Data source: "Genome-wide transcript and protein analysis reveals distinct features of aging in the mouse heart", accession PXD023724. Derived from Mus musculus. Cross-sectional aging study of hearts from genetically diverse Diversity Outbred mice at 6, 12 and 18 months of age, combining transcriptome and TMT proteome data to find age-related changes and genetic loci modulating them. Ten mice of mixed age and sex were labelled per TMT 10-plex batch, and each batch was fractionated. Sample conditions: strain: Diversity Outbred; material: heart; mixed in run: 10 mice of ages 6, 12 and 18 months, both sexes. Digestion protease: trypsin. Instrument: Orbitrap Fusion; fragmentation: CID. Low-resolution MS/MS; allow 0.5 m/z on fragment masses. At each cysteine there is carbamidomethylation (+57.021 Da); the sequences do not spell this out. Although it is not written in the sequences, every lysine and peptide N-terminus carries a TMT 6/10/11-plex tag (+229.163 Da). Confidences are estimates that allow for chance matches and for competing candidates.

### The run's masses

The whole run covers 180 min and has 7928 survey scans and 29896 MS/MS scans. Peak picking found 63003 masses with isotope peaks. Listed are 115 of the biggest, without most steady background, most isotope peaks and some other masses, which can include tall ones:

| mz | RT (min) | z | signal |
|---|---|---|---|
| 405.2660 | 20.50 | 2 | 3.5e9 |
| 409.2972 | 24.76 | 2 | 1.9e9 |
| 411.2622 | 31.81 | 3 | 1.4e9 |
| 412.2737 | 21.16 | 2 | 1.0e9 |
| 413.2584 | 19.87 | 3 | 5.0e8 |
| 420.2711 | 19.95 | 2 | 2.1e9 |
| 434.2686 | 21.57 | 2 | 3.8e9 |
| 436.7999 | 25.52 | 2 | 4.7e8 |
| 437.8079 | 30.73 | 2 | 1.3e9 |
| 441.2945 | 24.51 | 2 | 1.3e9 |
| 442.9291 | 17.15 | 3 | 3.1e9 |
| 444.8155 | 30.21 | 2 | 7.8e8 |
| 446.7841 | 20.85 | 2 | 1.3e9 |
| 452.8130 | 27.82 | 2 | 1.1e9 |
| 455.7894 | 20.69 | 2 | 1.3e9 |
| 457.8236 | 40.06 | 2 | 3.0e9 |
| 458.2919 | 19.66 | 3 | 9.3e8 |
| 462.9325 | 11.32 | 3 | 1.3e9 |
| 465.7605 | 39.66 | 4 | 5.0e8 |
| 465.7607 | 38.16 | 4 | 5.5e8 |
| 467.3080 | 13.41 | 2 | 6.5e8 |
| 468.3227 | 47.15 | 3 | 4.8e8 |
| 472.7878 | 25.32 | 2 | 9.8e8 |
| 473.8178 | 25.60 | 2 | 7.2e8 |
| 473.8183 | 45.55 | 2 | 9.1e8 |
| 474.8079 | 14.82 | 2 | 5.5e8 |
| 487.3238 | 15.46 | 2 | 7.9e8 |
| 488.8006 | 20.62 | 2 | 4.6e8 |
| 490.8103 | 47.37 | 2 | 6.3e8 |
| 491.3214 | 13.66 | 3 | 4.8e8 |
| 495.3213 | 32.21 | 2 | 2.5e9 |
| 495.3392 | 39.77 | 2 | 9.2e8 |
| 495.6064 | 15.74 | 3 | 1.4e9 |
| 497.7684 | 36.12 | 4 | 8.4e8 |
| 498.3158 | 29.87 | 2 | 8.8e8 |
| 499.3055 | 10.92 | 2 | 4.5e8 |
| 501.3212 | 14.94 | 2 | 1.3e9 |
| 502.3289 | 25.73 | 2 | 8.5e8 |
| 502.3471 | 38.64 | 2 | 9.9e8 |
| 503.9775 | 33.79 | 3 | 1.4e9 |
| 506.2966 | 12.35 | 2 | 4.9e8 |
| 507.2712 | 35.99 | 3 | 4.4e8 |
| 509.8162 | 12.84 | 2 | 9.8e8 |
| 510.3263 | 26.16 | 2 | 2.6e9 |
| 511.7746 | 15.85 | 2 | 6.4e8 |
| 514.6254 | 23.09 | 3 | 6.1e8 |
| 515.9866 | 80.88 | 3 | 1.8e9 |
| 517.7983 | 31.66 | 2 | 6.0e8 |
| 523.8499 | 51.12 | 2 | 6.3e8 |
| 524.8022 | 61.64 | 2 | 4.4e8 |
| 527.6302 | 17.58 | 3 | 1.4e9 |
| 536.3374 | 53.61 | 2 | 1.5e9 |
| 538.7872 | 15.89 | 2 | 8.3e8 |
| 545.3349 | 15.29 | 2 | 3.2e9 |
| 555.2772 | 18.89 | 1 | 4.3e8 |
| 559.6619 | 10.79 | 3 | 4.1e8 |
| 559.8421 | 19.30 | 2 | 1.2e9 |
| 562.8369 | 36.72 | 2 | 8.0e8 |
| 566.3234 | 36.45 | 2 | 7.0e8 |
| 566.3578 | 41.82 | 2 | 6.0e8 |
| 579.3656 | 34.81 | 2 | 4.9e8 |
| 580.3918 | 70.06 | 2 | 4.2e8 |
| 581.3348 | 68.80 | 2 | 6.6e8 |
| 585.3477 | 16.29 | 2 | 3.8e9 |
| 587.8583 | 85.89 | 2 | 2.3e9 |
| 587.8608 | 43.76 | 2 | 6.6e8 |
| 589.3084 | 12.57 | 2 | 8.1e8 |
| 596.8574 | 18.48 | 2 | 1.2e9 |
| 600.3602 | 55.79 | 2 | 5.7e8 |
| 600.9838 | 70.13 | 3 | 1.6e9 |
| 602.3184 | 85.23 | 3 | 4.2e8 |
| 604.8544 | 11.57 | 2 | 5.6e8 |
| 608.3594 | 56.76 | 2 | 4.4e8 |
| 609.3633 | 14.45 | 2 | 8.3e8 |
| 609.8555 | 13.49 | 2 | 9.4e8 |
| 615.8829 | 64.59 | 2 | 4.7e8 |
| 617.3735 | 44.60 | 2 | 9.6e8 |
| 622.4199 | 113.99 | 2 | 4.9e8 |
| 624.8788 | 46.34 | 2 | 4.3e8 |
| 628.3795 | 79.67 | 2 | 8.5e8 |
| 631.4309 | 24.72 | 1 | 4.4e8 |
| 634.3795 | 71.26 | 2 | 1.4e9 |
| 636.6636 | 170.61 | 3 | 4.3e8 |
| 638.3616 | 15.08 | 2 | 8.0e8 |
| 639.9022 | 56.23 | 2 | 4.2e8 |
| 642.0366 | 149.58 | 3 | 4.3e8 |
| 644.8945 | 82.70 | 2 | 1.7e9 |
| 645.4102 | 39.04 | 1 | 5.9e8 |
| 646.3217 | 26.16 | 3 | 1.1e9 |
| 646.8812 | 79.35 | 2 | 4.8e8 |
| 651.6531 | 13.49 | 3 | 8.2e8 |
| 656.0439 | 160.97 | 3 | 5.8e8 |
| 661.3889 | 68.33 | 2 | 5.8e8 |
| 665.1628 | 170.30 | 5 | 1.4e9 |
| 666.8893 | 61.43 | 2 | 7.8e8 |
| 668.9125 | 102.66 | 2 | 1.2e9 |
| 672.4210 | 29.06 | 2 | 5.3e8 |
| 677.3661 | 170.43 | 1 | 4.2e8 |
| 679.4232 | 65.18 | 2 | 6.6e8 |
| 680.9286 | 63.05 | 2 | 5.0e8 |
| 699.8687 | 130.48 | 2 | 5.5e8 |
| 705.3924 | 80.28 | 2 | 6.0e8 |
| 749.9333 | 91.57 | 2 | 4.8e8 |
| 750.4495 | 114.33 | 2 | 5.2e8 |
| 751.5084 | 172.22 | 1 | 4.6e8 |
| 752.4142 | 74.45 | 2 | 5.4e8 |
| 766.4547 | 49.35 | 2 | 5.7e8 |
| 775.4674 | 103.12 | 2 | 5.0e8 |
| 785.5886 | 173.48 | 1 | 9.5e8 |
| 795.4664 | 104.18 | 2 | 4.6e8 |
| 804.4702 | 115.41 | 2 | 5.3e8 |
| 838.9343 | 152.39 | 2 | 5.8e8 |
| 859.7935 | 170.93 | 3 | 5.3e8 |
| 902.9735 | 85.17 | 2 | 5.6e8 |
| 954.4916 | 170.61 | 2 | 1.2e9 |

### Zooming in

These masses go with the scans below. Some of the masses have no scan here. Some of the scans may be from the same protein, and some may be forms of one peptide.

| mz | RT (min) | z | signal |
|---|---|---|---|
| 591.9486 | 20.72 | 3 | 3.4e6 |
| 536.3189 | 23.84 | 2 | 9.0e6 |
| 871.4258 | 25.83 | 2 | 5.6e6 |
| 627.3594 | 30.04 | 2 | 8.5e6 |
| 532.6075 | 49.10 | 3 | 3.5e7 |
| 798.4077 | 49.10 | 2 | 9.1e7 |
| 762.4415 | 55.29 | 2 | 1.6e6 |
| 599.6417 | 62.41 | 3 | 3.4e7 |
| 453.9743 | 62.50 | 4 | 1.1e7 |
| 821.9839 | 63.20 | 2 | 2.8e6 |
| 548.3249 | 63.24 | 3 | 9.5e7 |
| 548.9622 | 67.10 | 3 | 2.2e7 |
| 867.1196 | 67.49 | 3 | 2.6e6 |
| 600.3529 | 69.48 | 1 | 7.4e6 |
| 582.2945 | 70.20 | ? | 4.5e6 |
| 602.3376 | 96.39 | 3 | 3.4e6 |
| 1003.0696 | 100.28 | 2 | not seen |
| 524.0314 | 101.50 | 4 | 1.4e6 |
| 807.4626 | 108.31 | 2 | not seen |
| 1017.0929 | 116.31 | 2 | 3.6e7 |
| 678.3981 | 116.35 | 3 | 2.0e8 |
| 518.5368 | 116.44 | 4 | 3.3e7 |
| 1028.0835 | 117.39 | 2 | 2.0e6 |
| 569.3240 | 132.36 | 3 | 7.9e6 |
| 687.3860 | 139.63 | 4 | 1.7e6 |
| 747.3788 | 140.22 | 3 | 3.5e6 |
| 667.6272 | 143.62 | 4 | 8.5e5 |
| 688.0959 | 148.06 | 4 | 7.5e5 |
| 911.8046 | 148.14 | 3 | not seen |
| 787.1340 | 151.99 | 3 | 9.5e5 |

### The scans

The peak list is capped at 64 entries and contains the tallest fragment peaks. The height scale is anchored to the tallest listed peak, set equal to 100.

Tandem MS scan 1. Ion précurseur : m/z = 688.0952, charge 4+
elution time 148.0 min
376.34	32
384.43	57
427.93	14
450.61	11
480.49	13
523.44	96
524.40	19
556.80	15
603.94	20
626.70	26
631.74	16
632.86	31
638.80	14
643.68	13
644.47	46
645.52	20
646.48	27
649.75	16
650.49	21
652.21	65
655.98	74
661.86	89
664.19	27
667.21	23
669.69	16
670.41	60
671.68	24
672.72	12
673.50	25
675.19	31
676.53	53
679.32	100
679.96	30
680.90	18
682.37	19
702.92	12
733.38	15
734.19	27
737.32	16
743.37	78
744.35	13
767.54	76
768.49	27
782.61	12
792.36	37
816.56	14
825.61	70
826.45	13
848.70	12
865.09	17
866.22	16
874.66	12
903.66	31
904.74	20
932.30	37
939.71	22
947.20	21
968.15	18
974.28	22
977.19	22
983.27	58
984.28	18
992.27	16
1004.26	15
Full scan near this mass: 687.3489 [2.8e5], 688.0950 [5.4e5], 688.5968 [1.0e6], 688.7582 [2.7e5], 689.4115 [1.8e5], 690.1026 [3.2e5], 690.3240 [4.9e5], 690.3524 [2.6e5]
Top candidate: VEGEVNSGVGQDGSLLSSPFFK with a calcium ion in place of two protons (+37.947 Da) (unlocalised), probable, 90%
Explained peaks:
y1	376.34
y4 2+	384.43
y5 2+	427.93
y2	523.44
y2 13C	524.40
b11 2+	643.68
b4	644.47
b4 13C	645.52
y3	670.41
b5	743.37
b5 13C	744.35
y4	767.54
y4 13C	768.49
y13 2+	825.61
b15 2+	848.70
y15 2+	903.66
y16 2+	947.20
b18 2+	992.27
y17 2+	1004.26

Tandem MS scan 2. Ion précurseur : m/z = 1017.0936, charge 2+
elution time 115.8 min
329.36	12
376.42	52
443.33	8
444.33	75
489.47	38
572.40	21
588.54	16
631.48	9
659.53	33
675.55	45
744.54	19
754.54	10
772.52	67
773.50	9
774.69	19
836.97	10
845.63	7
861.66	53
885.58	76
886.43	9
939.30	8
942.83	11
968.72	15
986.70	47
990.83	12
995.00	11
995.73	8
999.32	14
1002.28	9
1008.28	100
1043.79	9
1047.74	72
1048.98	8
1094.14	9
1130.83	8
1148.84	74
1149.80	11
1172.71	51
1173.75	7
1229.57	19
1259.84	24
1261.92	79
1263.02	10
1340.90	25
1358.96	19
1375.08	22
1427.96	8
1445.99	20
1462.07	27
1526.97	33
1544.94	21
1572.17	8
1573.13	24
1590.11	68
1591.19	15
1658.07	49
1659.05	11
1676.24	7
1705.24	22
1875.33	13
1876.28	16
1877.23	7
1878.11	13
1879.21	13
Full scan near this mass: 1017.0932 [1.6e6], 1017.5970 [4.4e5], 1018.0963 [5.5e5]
Top candidate: VDQSILTGESVSVIK, confident, 99%
Explained peaks:
b1	329.36
y1	376.42
b2	444.33
y2	489.47
b3	572.40
y3	588.54
a4 or y10 2+	631.48
b4	659.53
y4	675.55
a5	744.54
b5-H2O	754.54
b5	772.52
b5 13C	773.50
y5	774.69
y6	861.66
b6	885.58
b6 13C	886.43
b7-H2O	968.72
b7	986.70
y7	990.83
parent-H2O 2+	1008.28
b8	1043.79
y8	1047.74
y9-H2O	1130.83
y9	1148.84
y9 13C	1149.80
b9	1172.71
b9 13C	1173.75
b10	1259.84
y10	1261.92
y10 13C	1263.02
b11-H2O	1340.90
b11	1358.96
y11	1375.08
b12-H2O	1427.96
b12	1445.99
y12	1462.07
b13-H2O	1526.97
b13	1544.94
y13	1590.11
y13 13C	1591.19
b14	1658.07
b14 13C	1659.05
y14	1705.24

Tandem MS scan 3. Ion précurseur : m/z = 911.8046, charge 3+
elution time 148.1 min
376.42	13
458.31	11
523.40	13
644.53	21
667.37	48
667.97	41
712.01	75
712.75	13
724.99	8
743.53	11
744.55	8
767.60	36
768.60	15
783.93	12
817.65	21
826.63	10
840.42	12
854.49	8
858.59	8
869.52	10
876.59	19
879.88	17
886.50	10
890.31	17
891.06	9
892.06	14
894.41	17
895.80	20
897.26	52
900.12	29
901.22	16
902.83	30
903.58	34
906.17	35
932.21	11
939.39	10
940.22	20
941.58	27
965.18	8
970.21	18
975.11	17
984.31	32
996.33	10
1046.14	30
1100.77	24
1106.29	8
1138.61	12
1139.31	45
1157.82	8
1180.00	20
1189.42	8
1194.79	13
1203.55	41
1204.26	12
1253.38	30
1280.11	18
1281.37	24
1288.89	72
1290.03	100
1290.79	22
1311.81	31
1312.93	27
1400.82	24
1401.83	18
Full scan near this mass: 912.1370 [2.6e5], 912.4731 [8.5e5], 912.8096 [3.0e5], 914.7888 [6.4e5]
Top candidate: unknown

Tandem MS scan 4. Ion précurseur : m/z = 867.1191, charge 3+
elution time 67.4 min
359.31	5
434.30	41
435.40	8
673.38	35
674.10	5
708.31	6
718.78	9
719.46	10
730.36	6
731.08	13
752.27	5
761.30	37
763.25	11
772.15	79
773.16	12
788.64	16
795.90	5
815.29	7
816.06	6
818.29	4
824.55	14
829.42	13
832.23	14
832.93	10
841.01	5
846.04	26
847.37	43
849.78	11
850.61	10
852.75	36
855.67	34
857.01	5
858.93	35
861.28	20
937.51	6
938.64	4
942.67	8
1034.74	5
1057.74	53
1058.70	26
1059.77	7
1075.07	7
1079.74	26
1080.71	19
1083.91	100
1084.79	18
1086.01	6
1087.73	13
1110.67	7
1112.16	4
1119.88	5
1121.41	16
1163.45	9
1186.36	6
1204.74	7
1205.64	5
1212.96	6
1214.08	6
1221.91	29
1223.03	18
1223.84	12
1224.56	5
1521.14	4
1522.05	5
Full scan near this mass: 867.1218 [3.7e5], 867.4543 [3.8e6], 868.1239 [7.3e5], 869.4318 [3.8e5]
Top candidate: unknown

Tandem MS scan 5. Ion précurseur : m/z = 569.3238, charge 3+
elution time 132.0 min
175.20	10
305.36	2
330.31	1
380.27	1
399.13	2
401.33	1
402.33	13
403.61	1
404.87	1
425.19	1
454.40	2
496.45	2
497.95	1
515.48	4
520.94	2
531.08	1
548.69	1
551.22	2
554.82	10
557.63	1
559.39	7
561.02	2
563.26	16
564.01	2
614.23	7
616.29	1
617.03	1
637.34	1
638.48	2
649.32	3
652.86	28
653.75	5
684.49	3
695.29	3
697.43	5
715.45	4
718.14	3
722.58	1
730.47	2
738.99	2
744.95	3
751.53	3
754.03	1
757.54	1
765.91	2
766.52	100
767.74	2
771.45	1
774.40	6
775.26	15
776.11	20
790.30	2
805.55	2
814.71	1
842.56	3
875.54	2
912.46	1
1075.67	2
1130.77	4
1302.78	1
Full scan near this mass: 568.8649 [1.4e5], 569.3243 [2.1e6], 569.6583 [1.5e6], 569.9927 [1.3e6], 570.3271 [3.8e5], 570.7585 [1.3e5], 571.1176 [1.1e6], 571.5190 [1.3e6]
Top candidate: GDIVTVVSPALLDR plus a sodium ion in place of a proton (+21.982 Da), site not determined, probable, 90%
Explained peaks:
y1	175.20
b2	402.33
b3	515.48
parent-H2O 3+	563.26
y12 2+	652.86
b5-H2O	697.43
b5	715.45
b13 2+	766.52

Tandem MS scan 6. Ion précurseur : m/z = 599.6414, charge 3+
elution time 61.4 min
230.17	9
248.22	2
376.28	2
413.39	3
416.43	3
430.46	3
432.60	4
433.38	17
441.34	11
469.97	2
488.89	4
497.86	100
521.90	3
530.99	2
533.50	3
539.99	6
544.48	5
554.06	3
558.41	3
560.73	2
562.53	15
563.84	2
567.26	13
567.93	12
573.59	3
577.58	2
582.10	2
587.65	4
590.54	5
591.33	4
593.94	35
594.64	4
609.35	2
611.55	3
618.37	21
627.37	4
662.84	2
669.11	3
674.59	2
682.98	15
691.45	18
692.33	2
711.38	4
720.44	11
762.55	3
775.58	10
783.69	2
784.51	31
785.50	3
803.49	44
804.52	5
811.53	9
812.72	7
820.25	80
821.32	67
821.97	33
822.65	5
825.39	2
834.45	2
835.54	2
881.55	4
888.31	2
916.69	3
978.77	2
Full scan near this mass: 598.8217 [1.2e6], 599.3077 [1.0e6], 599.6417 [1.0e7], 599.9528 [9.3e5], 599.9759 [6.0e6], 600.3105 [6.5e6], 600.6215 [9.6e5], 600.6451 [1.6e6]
Top candidate: WGSNELPAEEGK and a sodium ion in place of a proton (+21.982 Da), position not fixed by the fragments, probable, 90%
Explained peaks:
y2	433.38
y6 2+	441.34
y7 2+	497.86
y3-H2O	544.48
y3 or y8 2+	562.53
parent-H2O 3+	593.94
b9 2+	618.37
y11 2+	691.45
b11 2+	711.38
a5	775.58
y5	784.51
b5	803.49
b5 13C	804.52
y6	881.55
b6	916.69

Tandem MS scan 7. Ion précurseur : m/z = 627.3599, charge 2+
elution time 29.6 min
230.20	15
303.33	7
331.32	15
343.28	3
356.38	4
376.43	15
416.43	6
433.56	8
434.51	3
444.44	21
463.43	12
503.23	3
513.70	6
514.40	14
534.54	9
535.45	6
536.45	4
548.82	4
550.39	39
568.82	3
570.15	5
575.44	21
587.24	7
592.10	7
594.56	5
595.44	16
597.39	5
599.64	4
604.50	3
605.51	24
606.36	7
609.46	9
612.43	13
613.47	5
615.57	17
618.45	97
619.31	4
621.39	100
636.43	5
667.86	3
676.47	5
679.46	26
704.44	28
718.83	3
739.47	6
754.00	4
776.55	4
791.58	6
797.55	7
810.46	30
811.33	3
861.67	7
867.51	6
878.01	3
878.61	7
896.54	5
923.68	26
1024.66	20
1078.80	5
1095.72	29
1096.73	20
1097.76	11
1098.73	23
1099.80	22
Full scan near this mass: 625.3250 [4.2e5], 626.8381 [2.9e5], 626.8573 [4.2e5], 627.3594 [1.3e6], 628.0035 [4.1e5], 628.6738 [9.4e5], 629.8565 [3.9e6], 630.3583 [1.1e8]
Top candidate: TLMESSK, confident, 99%
Explained peaks:
a1	303.33
b1	331.32
y1	376.43
a2	416.43
b2	444.44
y2	463.43
y3	550.39
b3	575.44
parent-H2O 2+	618.45
a4	676.47
y4	679.46
b4	704.44
b5	791.58
y5	810.46
y5 13C	811.33
b6	878.61
y6	923.68

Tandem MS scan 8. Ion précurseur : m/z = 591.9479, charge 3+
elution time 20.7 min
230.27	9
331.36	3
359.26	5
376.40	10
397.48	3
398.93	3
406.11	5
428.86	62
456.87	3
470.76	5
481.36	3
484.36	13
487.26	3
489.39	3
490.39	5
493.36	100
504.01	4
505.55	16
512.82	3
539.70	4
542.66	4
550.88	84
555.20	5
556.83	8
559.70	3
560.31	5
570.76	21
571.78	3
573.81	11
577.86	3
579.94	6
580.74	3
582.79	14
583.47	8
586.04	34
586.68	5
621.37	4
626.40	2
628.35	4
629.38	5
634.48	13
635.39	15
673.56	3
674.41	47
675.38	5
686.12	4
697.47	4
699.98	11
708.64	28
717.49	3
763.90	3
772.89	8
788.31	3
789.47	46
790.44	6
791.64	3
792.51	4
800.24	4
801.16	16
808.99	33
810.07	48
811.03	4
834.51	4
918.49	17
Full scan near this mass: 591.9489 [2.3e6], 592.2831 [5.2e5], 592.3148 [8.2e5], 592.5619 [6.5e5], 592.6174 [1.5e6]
Top candidate: EISDDEAEEEK, carrying a sodium ion in place of a proton (+21.982 Da) at an undetermined site, probable, 90%
Explained peaks:
a1	331.36
y1	376.40
y6-H2O 2+	484.36
y6 2+	493.36
y2	505.55
y7 2+	550.88
b8 2+	570.76
parent-H2O 3+	586.04
y3	634.48
b9 2+	635.39
b4	674.41
b4 13C	675.38
y10 2+	708.64
b5	789.47
b5 13C	790.44
y5	834.51

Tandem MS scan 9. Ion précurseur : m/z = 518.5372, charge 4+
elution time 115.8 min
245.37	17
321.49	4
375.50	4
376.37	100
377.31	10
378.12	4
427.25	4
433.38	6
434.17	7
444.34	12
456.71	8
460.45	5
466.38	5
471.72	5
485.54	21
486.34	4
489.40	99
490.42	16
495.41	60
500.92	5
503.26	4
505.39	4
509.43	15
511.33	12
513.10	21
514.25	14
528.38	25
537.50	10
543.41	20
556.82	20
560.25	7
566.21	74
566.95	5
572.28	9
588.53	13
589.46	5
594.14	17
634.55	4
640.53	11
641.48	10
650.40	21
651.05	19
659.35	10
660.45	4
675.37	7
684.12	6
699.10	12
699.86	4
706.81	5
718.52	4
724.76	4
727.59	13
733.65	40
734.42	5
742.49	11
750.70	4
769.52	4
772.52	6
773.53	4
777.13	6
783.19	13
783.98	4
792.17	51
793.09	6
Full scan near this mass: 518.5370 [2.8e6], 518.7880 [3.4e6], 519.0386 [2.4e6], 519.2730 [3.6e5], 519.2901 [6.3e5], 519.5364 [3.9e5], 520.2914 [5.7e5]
Relative to scan 2, the neutral mass is about 37.95 Da heavier. Recurring here: that scan's b2, b3, b4, b5, y1, y2 and y3.
Top candidate: VDQSILTGESVSVIK with a calcium ion in place of two protons (+37.947 Da); the site is not settled, probable, 90%
Explained peaks:
y2 2+	245.37
y1	376.37
y1 13C	377.31
b2	444.34
y2	489.40
y2 13C	490.42
y8 2+	543.41
b3	572.28
y3	588.53
y3 13C	589.46
y9 2+	594.14
b10-H2O 2+	640.53
y10 2+	650.40
b4	659.35
b4 13C	660.45
b11 2+	699.10
b12-H2O 2+	733.65
b12 2+	742.49
y12 2+	750.70
b5	772.52
b13-H2O 2+	783.19
b13 2+	792.17

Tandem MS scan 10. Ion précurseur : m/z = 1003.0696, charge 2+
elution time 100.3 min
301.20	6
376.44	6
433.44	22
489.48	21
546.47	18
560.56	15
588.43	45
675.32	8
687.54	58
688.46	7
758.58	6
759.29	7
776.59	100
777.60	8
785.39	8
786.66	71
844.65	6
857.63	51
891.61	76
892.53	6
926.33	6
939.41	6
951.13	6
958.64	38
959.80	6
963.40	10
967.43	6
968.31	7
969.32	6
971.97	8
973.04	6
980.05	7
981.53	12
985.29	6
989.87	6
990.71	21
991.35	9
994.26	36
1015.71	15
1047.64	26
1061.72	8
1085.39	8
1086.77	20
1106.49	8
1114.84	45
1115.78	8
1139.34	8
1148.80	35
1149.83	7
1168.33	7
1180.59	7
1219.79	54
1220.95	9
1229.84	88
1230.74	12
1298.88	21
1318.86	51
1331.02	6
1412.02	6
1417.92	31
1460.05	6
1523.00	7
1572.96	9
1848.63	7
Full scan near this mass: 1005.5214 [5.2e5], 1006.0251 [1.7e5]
Top candidate: AMGVVVATGVN[+0.9840]TEIGK, confident, 99%
Explained peaks:
b1	301.20
y1	376.44
y2	433.44
b3	489.48
y3	546.47
a4	560.56
b4	588.43
b5	687.54
b5 13C	688.46
y13 2+	759.29
y5	776.59
y5 13C	777.60
b6	786.66
b7	857.63
y6	891.61
y6 13C	892.53
b8	958.64
b8 13C	959.80
y7	990.71
parent-H2O 2+	994.26
b9	1015.71
y8	1047.64
a10	1086.77
b10	1114.84
b10 13C	1115.78
y9	1148.80
y9 13C	1149.83
y10	1219.79
y10 13C	1220.95
b11	1229.84
b11 13C	1230.74
y11	1318.86
b12	1331.02
y12	1417.92
b13	1460.05
b14	1572.96

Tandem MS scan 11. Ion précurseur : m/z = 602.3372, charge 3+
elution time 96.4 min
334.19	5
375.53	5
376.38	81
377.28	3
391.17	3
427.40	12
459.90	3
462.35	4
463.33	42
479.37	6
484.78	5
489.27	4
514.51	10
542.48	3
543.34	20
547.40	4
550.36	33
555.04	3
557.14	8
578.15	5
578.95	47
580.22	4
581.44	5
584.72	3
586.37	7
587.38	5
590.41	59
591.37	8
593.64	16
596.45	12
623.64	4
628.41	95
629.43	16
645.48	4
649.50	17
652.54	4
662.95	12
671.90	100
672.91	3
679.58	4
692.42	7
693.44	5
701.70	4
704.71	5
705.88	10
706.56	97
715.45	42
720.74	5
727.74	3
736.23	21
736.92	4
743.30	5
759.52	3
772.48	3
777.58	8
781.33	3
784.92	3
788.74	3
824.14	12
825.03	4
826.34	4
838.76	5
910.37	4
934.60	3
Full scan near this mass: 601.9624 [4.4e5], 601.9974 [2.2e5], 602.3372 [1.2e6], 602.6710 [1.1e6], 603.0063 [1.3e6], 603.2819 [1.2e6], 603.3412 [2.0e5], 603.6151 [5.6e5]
Top candidate: EDAEAVLAGAVSSK, probable, 90%
Explained peaks:
y1	376.38
y1 13C	377.28
y2	463.33
b7 2+	479.37
b9 2+	543.34
y3	550.36
b10 2+	578.95
parent-H2O 3+	596.45
b11 2+	628.41
y4	649.50
b12-H2O 2+	662.95
b12 2+	671.90
b13-H2O 2+	706.56
b13 2+	715.45
y6-H2O	759.52
y6	777.58

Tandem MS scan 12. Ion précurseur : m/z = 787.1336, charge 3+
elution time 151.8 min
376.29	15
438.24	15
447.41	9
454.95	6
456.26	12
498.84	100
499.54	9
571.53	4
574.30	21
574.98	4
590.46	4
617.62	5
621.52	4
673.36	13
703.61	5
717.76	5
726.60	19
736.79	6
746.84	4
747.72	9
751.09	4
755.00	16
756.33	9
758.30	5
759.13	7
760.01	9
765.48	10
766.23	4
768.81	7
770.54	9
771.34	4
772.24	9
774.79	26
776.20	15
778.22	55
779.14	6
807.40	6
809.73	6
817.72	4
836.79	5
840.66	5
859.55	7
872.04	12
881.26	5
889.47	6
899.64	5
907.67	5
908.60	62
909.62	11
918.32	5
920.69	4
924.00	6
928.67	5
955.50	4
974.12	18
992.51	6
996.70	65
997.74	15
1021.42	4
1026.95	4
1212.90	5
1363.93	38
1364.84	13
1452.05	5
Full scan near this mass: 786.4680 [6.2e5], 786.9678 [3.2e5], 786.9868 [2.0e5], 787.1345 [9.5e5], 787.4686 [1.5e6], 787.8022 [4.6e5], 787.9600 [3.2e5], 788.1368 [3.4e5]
Top candidate: PLLQGAVPAASEPPVLDVK, probable, 90%
Explained peaks:
y1	376.29
y7 2+	498.84
b10 2+	574.30
y3	590.46
b12-H2O 2+	673.36
y4	703.61
y12 2+	726.60
b14-H2O 2+	770.54
y13 2+	776.20
b6	809.73
y6	899.64
b7	908.60
b7 13C	909.62
b18 2+	992.51
y7	996.70
y7 13C	997.74
y9	1212.90
b12	1363.93
b12 13C	1364.84
y12	1452.05

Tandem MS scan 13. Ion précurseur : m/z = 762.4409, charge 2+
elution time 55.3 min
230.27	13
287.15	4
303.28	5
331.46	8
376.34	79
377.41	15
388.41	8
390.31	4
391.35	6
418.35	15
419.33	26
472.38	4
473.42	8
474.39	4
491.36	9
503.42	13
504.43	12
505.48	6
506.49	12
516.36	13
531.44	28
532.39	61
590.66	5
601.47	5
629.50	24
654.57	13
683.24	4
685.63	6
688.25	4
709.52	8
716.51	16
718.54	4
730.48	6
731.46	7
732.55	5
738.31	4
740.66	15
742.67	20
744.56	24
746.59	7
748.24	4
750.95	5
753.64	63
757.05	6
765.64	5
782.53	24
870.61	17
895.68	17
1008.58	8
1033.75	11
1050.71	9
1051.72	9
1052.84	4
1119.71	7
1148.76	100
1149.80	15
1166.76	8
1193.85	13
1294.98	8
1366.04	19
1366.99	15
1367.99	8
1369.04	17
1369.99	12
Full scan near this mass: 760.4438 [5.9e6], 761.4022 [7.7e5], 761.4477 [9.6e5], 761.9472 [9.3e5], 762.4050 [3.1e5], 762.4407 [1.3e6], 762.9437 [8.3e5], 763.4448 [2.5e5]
Top candidate: TGQLIQYDK, confident, 99%
Explained peaks:
a1	303.28
b1	331.46
y1	376.34
y1 13C	377.41
b2	388.41
y2-H2O	473.42
y2	491.36
b3	516.36
a4	601.47
b4	629.50
y3	654.57
b5	742.67
parent-H2O 2+	753.64
y4-NH3	765.64
y4	782.53
b6	870.61
y5	895.68
y6	1008.58
b7	1033.75
y7-NH3	1119.71
b8	1148.76
b8 13C	1149.80
y8	1193.85

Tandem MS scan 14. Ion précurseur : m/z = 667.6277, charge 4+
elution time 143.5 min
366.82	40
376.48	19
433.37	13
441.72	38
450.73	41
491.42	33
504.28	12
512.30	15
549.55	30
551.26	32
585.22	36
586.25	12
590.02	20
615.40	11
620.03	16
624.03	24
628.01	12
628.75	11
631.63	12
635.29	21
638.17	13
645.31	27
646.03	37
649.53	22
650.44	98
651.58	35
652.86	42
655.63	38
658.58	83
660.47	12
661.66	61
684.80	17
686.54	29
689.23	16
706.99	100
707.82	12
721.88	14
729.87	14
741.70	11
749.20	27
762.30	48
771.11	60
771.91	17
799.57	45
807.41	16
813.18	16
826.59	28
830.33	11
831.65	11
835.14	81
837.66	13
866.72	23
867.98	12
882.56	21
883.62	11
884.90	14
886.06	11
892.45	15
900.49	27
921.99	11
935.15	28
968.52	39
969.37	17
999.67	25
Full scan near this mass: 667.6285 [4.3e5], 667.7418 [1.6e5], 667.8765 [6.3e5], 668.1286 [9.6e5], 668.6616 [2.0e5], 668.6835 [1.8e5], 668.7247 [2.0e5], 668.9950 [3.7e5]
Top candidate: AQQEITVQQLMAHLDSIRK, confident, 99%
Explained peaks:
y1	376.48
y8 2+	585.22
y9 2+	650.44
y15 3+	661.66
b4	686.54
y10 2+	706.99
y11 2+	771.11
b5	799.57
y12 2+	835.14
b6-H2O	882.56
b6-H2O 13C	883.62
y13 2+	884.90
b6	900.49
y14 2+	935.15
b15 2+	968.52
b7	999.67

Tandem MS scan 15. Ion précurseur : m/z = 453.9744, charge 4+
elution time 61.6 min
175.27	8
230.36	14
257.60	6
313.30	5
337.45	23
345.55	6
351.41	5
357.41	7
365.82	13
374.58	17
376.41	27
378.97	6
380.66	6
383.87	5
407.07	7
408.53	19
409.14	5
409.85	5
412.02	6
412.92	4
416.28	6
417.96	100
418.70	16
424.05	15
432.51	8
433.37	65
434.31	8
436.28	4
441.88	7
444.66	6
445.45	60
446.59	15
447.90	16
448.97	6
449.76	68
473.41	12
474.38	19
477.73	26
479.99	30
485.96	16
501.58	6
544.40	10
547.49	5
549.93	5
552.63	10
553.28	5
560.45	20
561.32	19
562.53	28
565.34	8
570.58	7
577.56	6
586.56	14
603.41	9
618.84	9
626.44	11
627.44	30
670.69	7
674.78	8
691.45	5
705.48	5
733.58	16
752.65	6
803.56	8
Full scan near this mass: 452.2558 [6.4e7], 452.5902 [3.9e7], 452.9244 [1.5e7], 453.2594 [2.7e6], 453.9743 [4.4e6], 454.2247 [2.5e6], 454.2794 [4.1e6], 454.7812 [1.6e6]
Top candidate: no reliable match

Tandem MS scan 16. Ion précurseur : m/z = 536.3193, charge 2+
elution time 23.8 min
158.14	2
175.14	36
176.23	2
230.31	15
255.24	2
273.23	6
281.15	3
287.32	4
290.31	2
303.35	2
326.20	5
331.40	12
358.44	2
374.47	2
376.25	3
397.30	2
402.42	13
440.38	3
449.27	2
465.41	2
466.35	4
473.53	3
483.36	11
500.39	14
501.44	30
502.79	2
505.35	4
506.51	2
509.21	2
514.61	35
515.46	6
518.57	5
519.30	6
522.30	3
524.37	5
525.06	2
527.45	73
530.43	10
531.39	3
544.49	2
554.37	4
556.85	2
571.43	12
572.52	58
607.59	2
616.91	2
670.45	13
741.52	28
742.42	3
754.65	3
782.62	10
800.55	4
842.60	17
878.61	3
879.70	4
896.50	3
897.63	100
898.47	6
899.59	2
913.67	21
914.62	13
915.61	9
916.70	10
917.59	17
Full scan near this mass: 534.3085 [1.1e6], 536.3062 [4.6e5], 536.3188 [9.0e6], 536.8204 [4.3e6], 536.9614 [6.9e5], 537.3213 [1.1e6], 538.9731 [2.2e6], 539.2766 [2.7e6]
Top candidate: TAVAPLDR, confident, 99%
Explained peaks:
y1-NH3	158.14
y1	175.14
y2-NH3	273.23
y2	290.31
a1	303.35
b1	331.40
a2	374.47
b2	402.42
a3	473.53
y4-NH3 or b3-H2O	483.36
y4	500.39
b3	501.44
parent-H2O 2+	527.45
y5	571.43
b4	572.52
y6	670.45
y7	741.52
y7 13C	742.42
a6	754.65
b6	782.62
b7-H2O	879.70
b7	897.63
b7 13C	898.47

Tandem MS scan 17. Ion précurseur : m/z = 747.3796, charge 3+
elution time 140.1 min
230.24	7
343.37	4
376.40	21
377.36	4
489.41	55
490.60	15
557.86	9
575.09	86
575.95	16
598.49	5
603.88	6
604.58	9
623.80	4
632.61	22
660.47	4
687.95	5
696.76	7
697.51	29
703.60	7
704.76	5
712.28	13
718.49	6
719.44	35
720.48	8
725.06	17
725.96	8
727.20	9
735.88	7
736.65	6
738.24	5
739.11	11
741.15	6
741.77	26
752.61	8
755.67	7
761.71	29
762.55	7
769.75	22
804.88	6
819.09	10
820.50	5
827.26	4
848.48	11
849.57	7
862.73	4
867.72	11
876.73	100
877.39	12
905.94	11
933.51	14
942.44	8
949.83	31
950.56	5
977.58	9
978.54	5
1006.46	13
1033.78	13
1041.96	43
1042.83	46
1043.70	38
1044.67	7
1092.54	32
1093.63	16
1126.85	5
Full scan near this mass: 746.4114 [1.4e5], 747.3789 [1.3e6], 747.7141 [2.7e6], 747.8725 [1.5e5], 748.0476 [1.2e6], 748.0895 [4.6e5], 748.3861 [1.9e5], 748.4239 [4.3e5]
Top candidate: LSSSDEEDFLYVDIK + a sodium ion in place of a proton (+21.982 Da) (site open), probable, 90%
Explained peaks:
b1	343.37
y1	376.40
y1 13C	377.36
y2 or a3	489.41
b8 2+	557.86
y3 or b4	604.58
y8 2+	632.61
y4	703.60
b5	719.44
b5 13C	720.48
parent-H2O 3+	741.77
y10 2+	761.71
b11 2+	769.75
y11 2+ or b12 2+	819.09
a6	820.50
b6	848.48
y12 2+	862.73
b13-H2O 2+	867.72
b13 2+	876.73
y13 2+	905.94
y14 2+	949.83
b7	977.58
b7 13C	978.54
y7	1126.85

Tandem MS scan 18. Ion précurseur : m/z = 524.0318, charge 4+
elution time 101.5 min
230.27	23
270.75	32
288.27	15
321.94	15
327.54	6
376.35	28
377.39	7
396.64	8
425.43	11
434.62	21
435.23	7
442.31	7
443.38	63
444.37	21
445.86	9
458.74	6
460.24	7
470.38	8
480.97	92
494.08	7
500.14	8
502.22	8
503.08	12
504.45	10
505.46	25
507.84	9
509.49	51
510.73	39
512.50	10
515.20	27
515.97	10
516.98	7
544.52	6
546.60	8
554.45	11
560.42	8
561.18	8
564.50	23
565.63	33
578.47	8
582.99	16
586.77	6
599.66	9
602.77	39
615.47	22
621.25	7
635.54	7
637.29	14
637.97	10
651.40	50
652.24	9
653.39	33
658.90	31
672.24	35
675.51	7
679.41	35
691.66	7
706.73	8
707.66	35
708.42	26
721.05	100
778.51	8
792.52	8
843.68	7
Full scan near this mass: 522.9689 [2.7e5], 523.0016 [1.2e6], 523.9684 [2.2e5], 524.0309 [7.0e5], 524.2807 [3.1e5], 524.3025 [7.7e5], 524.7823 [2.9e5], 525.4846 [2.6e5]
Top candidate: NVPLPHNYHIDFEIR, confident, 99%
Explained peaks:
y2	288.27
b2	443.38
y11 3+	480.97
y4	564.50
b8 2+	582.99
b13 3+	602.77
b4-H2O	635.54
b9 2+	651.40
b4	653.39
y10 2+	672.24
y5	679.41
y11 2+	721.05
y6	792.52

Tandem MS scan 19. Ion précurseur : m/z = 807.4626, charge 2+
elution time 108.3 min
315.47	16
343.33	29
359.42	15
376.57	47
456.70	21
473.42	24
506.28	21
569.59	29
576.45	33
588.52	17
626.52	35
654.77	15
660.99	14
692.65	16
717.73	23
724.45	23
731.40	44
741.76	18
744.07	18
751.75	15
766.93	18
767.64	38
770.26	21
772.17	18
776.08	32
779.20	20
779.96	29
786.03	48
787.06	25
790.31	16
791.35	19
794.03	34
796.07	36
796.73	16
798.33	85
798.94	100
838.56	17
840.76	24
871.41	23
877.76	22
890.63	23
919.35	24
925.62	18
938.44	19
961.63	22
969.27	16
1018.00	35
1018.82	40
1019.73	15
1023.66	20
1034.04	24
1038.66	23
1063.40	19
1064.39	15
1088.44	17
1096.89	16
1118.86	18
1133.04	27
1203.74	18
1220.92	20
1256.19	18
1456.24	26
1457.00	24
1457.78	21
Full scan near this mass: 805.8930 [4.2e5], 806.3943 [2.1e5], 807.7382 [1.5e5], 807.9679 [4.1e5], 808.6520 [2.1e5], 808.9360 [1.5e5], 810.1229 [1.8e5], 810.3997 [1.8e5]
Top candidate: EFFANSITVK, confident, 99%
Explained peaks:
b1 or y1-NH3	359.42
y1	376.57
b2	506.28
y3	576.45
b4	724.45
parent-H2O 2+	798.94
b5	838.56
y6	890.63
b6	925.62
y7	961.63
b7	1038.66

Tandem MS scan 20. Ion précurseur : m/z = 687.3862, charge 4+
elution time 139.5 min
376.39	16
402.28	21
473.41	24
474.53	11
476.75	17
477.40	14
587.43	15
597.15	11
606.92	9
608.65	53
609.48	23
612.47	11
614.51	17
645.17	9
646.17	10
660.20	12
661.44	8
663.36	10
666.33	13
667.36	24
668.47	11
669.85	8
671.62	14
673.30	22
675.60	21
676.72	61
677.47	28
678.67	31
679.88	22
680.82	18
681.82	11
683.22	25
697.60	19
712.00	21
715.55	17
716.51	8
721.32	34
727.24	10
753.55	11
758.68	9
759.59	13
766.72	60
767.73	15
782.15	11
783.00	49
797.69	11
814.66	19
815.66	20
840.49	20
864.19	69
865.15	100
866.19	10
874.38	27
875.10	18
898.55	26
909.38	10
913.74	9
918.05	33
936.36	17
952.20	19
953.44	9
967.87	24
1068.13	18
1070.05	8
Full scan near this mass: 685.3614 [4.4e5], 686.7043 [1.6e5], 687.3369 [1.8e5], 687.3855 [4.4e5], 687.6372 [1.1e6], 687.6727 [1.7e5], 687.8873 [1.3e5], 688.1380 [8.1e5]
Top candidate: no confident match

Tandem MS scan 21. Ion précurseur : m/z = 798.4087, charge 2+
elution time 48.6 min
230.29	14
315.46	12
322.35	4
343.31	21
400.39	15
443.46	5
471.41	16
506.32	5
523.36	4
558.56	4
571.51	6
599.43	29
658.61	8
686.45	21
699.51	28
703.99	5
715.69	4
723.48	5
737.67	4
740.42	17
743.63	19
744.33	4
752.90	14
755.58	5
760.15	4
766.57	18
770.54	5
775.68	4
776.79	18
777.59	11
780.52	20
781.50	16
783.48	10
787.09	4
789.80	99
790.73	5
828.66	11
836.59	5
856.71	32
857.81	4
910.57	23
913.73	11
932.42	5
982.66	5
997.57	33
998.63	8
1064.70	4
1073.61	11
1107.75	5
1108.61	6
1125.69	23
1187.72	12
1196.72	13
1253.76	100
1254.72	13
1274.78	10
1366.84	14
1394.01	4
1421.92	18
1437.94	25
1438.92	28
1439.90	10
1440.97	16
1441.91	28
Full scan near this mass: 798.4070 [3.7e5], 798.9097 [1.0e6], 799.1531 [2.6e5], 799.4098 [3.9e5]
Top candidate: IGAQSGLGCNSFR, confident, 99%
Explained peaks:
a1	315.46
y2	322.35
b1	343.31
b2	400.39
a3	443.46
b3	471.41
y4-NH3	506.32
y4	523.36
a4	571.51
b4	599.43
a5	658.61
b5	686.45
a6	715.69
y6-NH3	723.48
y6	740.42
b6	743.63
parent-H2O 2+	789.80
a7	828.66
y7-NH3	836.59
b7	856.71
b7 13C	857.81
y8	910.57
b8	913.73
y9	997.57
y9 13C	998.63
b9	1073.61
y10-H2O	1107.75
y10-NH3	1108.61
y10	1125.69
b10	1187.72
y11	1196.72
y12	1253.76
y12 13C	1254.72
b11	1274.78
b12	1421.92

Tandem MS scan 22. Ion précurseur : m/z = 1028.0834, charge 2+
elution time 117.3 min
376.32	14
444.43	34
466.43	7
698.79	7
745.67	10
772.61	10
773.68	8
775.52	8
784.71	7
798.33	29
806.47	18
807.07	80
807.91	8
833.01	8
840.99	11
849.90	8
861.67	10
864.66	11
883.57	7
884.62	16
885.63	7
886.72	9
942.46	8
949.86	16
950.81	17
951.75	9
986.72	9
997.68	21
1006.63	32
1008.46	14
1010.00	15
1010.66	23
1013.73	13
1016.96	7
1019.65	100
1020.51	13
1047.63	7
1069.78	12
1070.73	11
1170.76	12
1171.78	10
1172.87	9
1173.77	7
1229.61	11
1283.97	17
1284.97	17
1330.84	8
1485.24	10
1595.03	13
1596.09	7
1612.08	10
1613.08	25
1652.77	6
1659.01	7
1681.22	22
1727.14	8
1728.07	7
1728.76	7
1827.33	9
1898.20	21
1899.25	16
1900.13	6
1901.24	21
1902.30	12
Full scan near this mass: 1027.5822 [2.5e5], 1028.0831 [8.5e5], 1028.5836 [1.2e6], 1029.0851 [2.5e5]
Against scan 2, the neutral mass is about 21.98 Da heavier. The peaks in common include scan 2's b2, b5, b7, y1 and y6. Shifted by that mass: scan 2's y8 to 1069.78, y9 to 1170.76, y10 to 1283.97, y13 to 1612.08, y14 to 1727.14.
Top candidate: VDQSILTGESVSVIK and a sodium ion in place of a proton (+21.982 Da), position not fixed by the fragments, probable, 90%
Explained peaks:
y1	376.32
b2	444.43
b5	772.61
y13 2+	806.47
y6	861.67
b7	986.72
y8	1069.78
y9	1170.76
y9 13C	1171.78
y10	1283.97
y10 13C	1284.97
y13-NH3	1595.03
y13-NH3 13C	1596.09
y13	1612.08
y14	1727.14
y14 13C	1728.07

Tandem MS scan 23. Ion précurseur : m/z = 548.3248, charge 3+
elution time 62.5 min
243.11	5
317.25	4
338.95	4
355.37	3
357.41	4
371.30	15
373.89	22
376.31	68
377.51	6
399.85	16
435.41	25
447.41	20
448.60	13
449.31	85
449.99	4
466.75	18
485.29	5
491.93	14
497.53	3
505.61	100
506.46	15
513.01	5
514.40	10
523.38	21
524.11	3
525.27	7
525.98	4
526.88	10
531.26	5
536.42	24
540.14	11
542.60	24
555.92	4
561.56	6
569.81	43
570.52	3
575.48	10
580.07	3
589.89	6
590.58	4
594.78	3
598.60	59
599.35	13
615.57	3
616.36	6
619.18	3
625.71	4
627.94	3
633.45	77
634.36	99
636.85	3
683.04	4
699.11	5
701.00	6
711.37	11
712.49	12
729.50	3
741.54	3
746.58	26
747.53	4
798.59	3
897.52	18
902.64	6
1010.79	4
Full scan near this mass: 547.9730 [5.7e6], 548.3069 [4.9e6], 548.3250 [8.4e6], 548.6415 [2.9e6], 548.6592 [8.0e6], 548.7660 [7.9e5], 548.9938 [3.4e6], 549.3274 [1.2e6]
Top candidate: IHNFGVIQEK, confident, 99%
Explained peaks:
b4 2+	371.30
y4 2+	373.89
y1	376.31
y1 13C	377.51
b5 2+	399.85
b6 2+	449.31
y2 or b7 2+	505.61
parent-H2O 3+	542.60
b8 2+	569.81
y3	633.45
b9 2+	634.36
y4-NH3	729.50
b4	741.54
y4	746.58
y4 13C	747.53
b5	798.59
b6	897.52
y6	902.64
b7	1010.79

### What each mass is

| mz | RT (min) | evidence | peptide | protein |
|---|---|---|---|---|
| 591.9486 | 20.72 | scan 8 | EISDDEAEEEK, carrying a sodium ion in place of a proton (+21.982 Da) at an undetermined site | Hsp90ab1 |
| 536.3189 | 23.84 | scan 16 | TAVAPLDR | Slc25a42 |
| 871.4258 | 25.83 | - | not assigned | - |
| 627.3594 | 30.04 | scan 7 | TLMESSK | Ccdc90b |
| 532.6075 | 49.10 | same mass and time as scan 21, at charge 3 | IGAQSGLGCNSFR | Nppa |
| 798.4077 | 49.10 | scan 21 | IGAQSGLGCNSFR | Nppa |
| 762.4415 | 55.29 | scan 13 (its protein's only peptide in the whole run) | TGQLIQYDK | Herc4 (rests on one peptide) |
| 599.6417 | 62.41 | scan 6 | WGSNELPAEEGK + a sodium ion in place of a proton (+21.982 Da) (site open) | Atp2a2 |
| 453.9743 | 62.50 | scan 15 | not assigned | - |
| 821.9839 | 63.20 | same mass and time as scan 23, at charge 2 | IHNFGVIQEK | Acadvl |
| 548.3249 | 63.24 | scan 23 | IHNFGVIQEK | Acadvl |
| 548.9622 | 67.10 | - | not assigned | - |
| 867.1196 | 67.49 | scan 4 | not assigned | - |
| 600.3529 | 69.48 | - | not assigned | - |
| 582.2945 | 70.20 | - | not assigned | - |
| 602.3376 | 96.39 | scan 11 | EDAEAVLAGAVSSK | Slc25a42 |
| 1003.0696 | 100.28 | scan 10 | AMGVVVATGVN[+0.9840]TEIGK | Atp2a2 |
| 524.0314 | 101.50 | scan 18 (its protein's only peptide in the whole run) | NVPLPHNYHIDFEIR | Fastkd2 (rests on one peptide) |
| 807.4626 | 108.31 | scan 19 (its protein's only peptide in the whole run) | EFFANSITVK | Dnajc28 (rests on one peptide) |
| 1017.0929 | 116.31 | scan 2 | VDQSILTGESVSVIK | Atp2a2 (or a close relative) |
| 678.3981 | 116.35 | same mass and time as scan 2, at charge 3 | VDQSILTGESVSVIK | Atp2a2 (or a close relative) |
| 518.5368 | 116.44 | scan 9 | VDQSILTGESVSVIK + a calcium ion in place of two protons (+37.947 Da) (site open) | Atp2a2 (or a close relative) |
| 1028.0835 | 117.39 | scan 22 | VDQSILTGESVSVIK with a sodium ion in place of a proton (+21.982 Da) (unlocalised) | Atp2a2 (or a close relative) |
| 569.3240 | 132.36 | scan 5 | GDIVTVVSPALLDR and a sodium ion in place of a proton (+21.982 Da), position not fixed by the fragments | Cdh13 |
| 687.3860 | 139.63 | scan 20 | not assigned | - |
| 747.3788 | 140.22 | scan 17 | LSSSDEEDFLYVDIK with a sodium ion in place of a proton (+21.982 Da); the site is not settled | Mug1 |
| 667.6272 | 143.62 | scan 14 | AQQEITVQQLMAHLDSIRK | Ccdc90b |
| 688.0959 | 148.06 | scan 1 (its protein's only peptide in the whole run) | VEGEVNSGVGQDGSLLSSPFFK with a calcium ion in place of two protons (+37.947 Da) (unlocalised) | Predicted gene, 58354 (A0AAQ4VMW9) (rests on one peptide) |
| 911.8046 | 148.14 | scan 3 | not assigned | - |
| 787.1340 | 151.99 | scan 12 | PLLQGAVPAASEPPVLDVK | Uqcrfs1 |

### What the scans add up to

- Scans 2, 6, 9, 10 and 22: 3 peptides of Sarcoplasmic/endoplasmic reticulum calcium ATPase 2 (Atp2a2, O55143). These scans cover residues 36-47, 175-189 and 219-234 of its 1044 residues. 1 of the peptides could also come from a close relative.
- Scans 7 and 14: 2 peptides of Coiled-coil domain-containing protein 90B, mitochondrial (Ccdc90b, Q8C3X2). These scans cover residues 106-124 and 222-228 of its 256 residues.
- Scans 11 and 16: 2 peptides of Mitochondrial coenzyme A transporter SLC25A42 (Slc25a42, Q8R0Y8). These scans cover residues 14-27 and 49-56 of its 318 residues.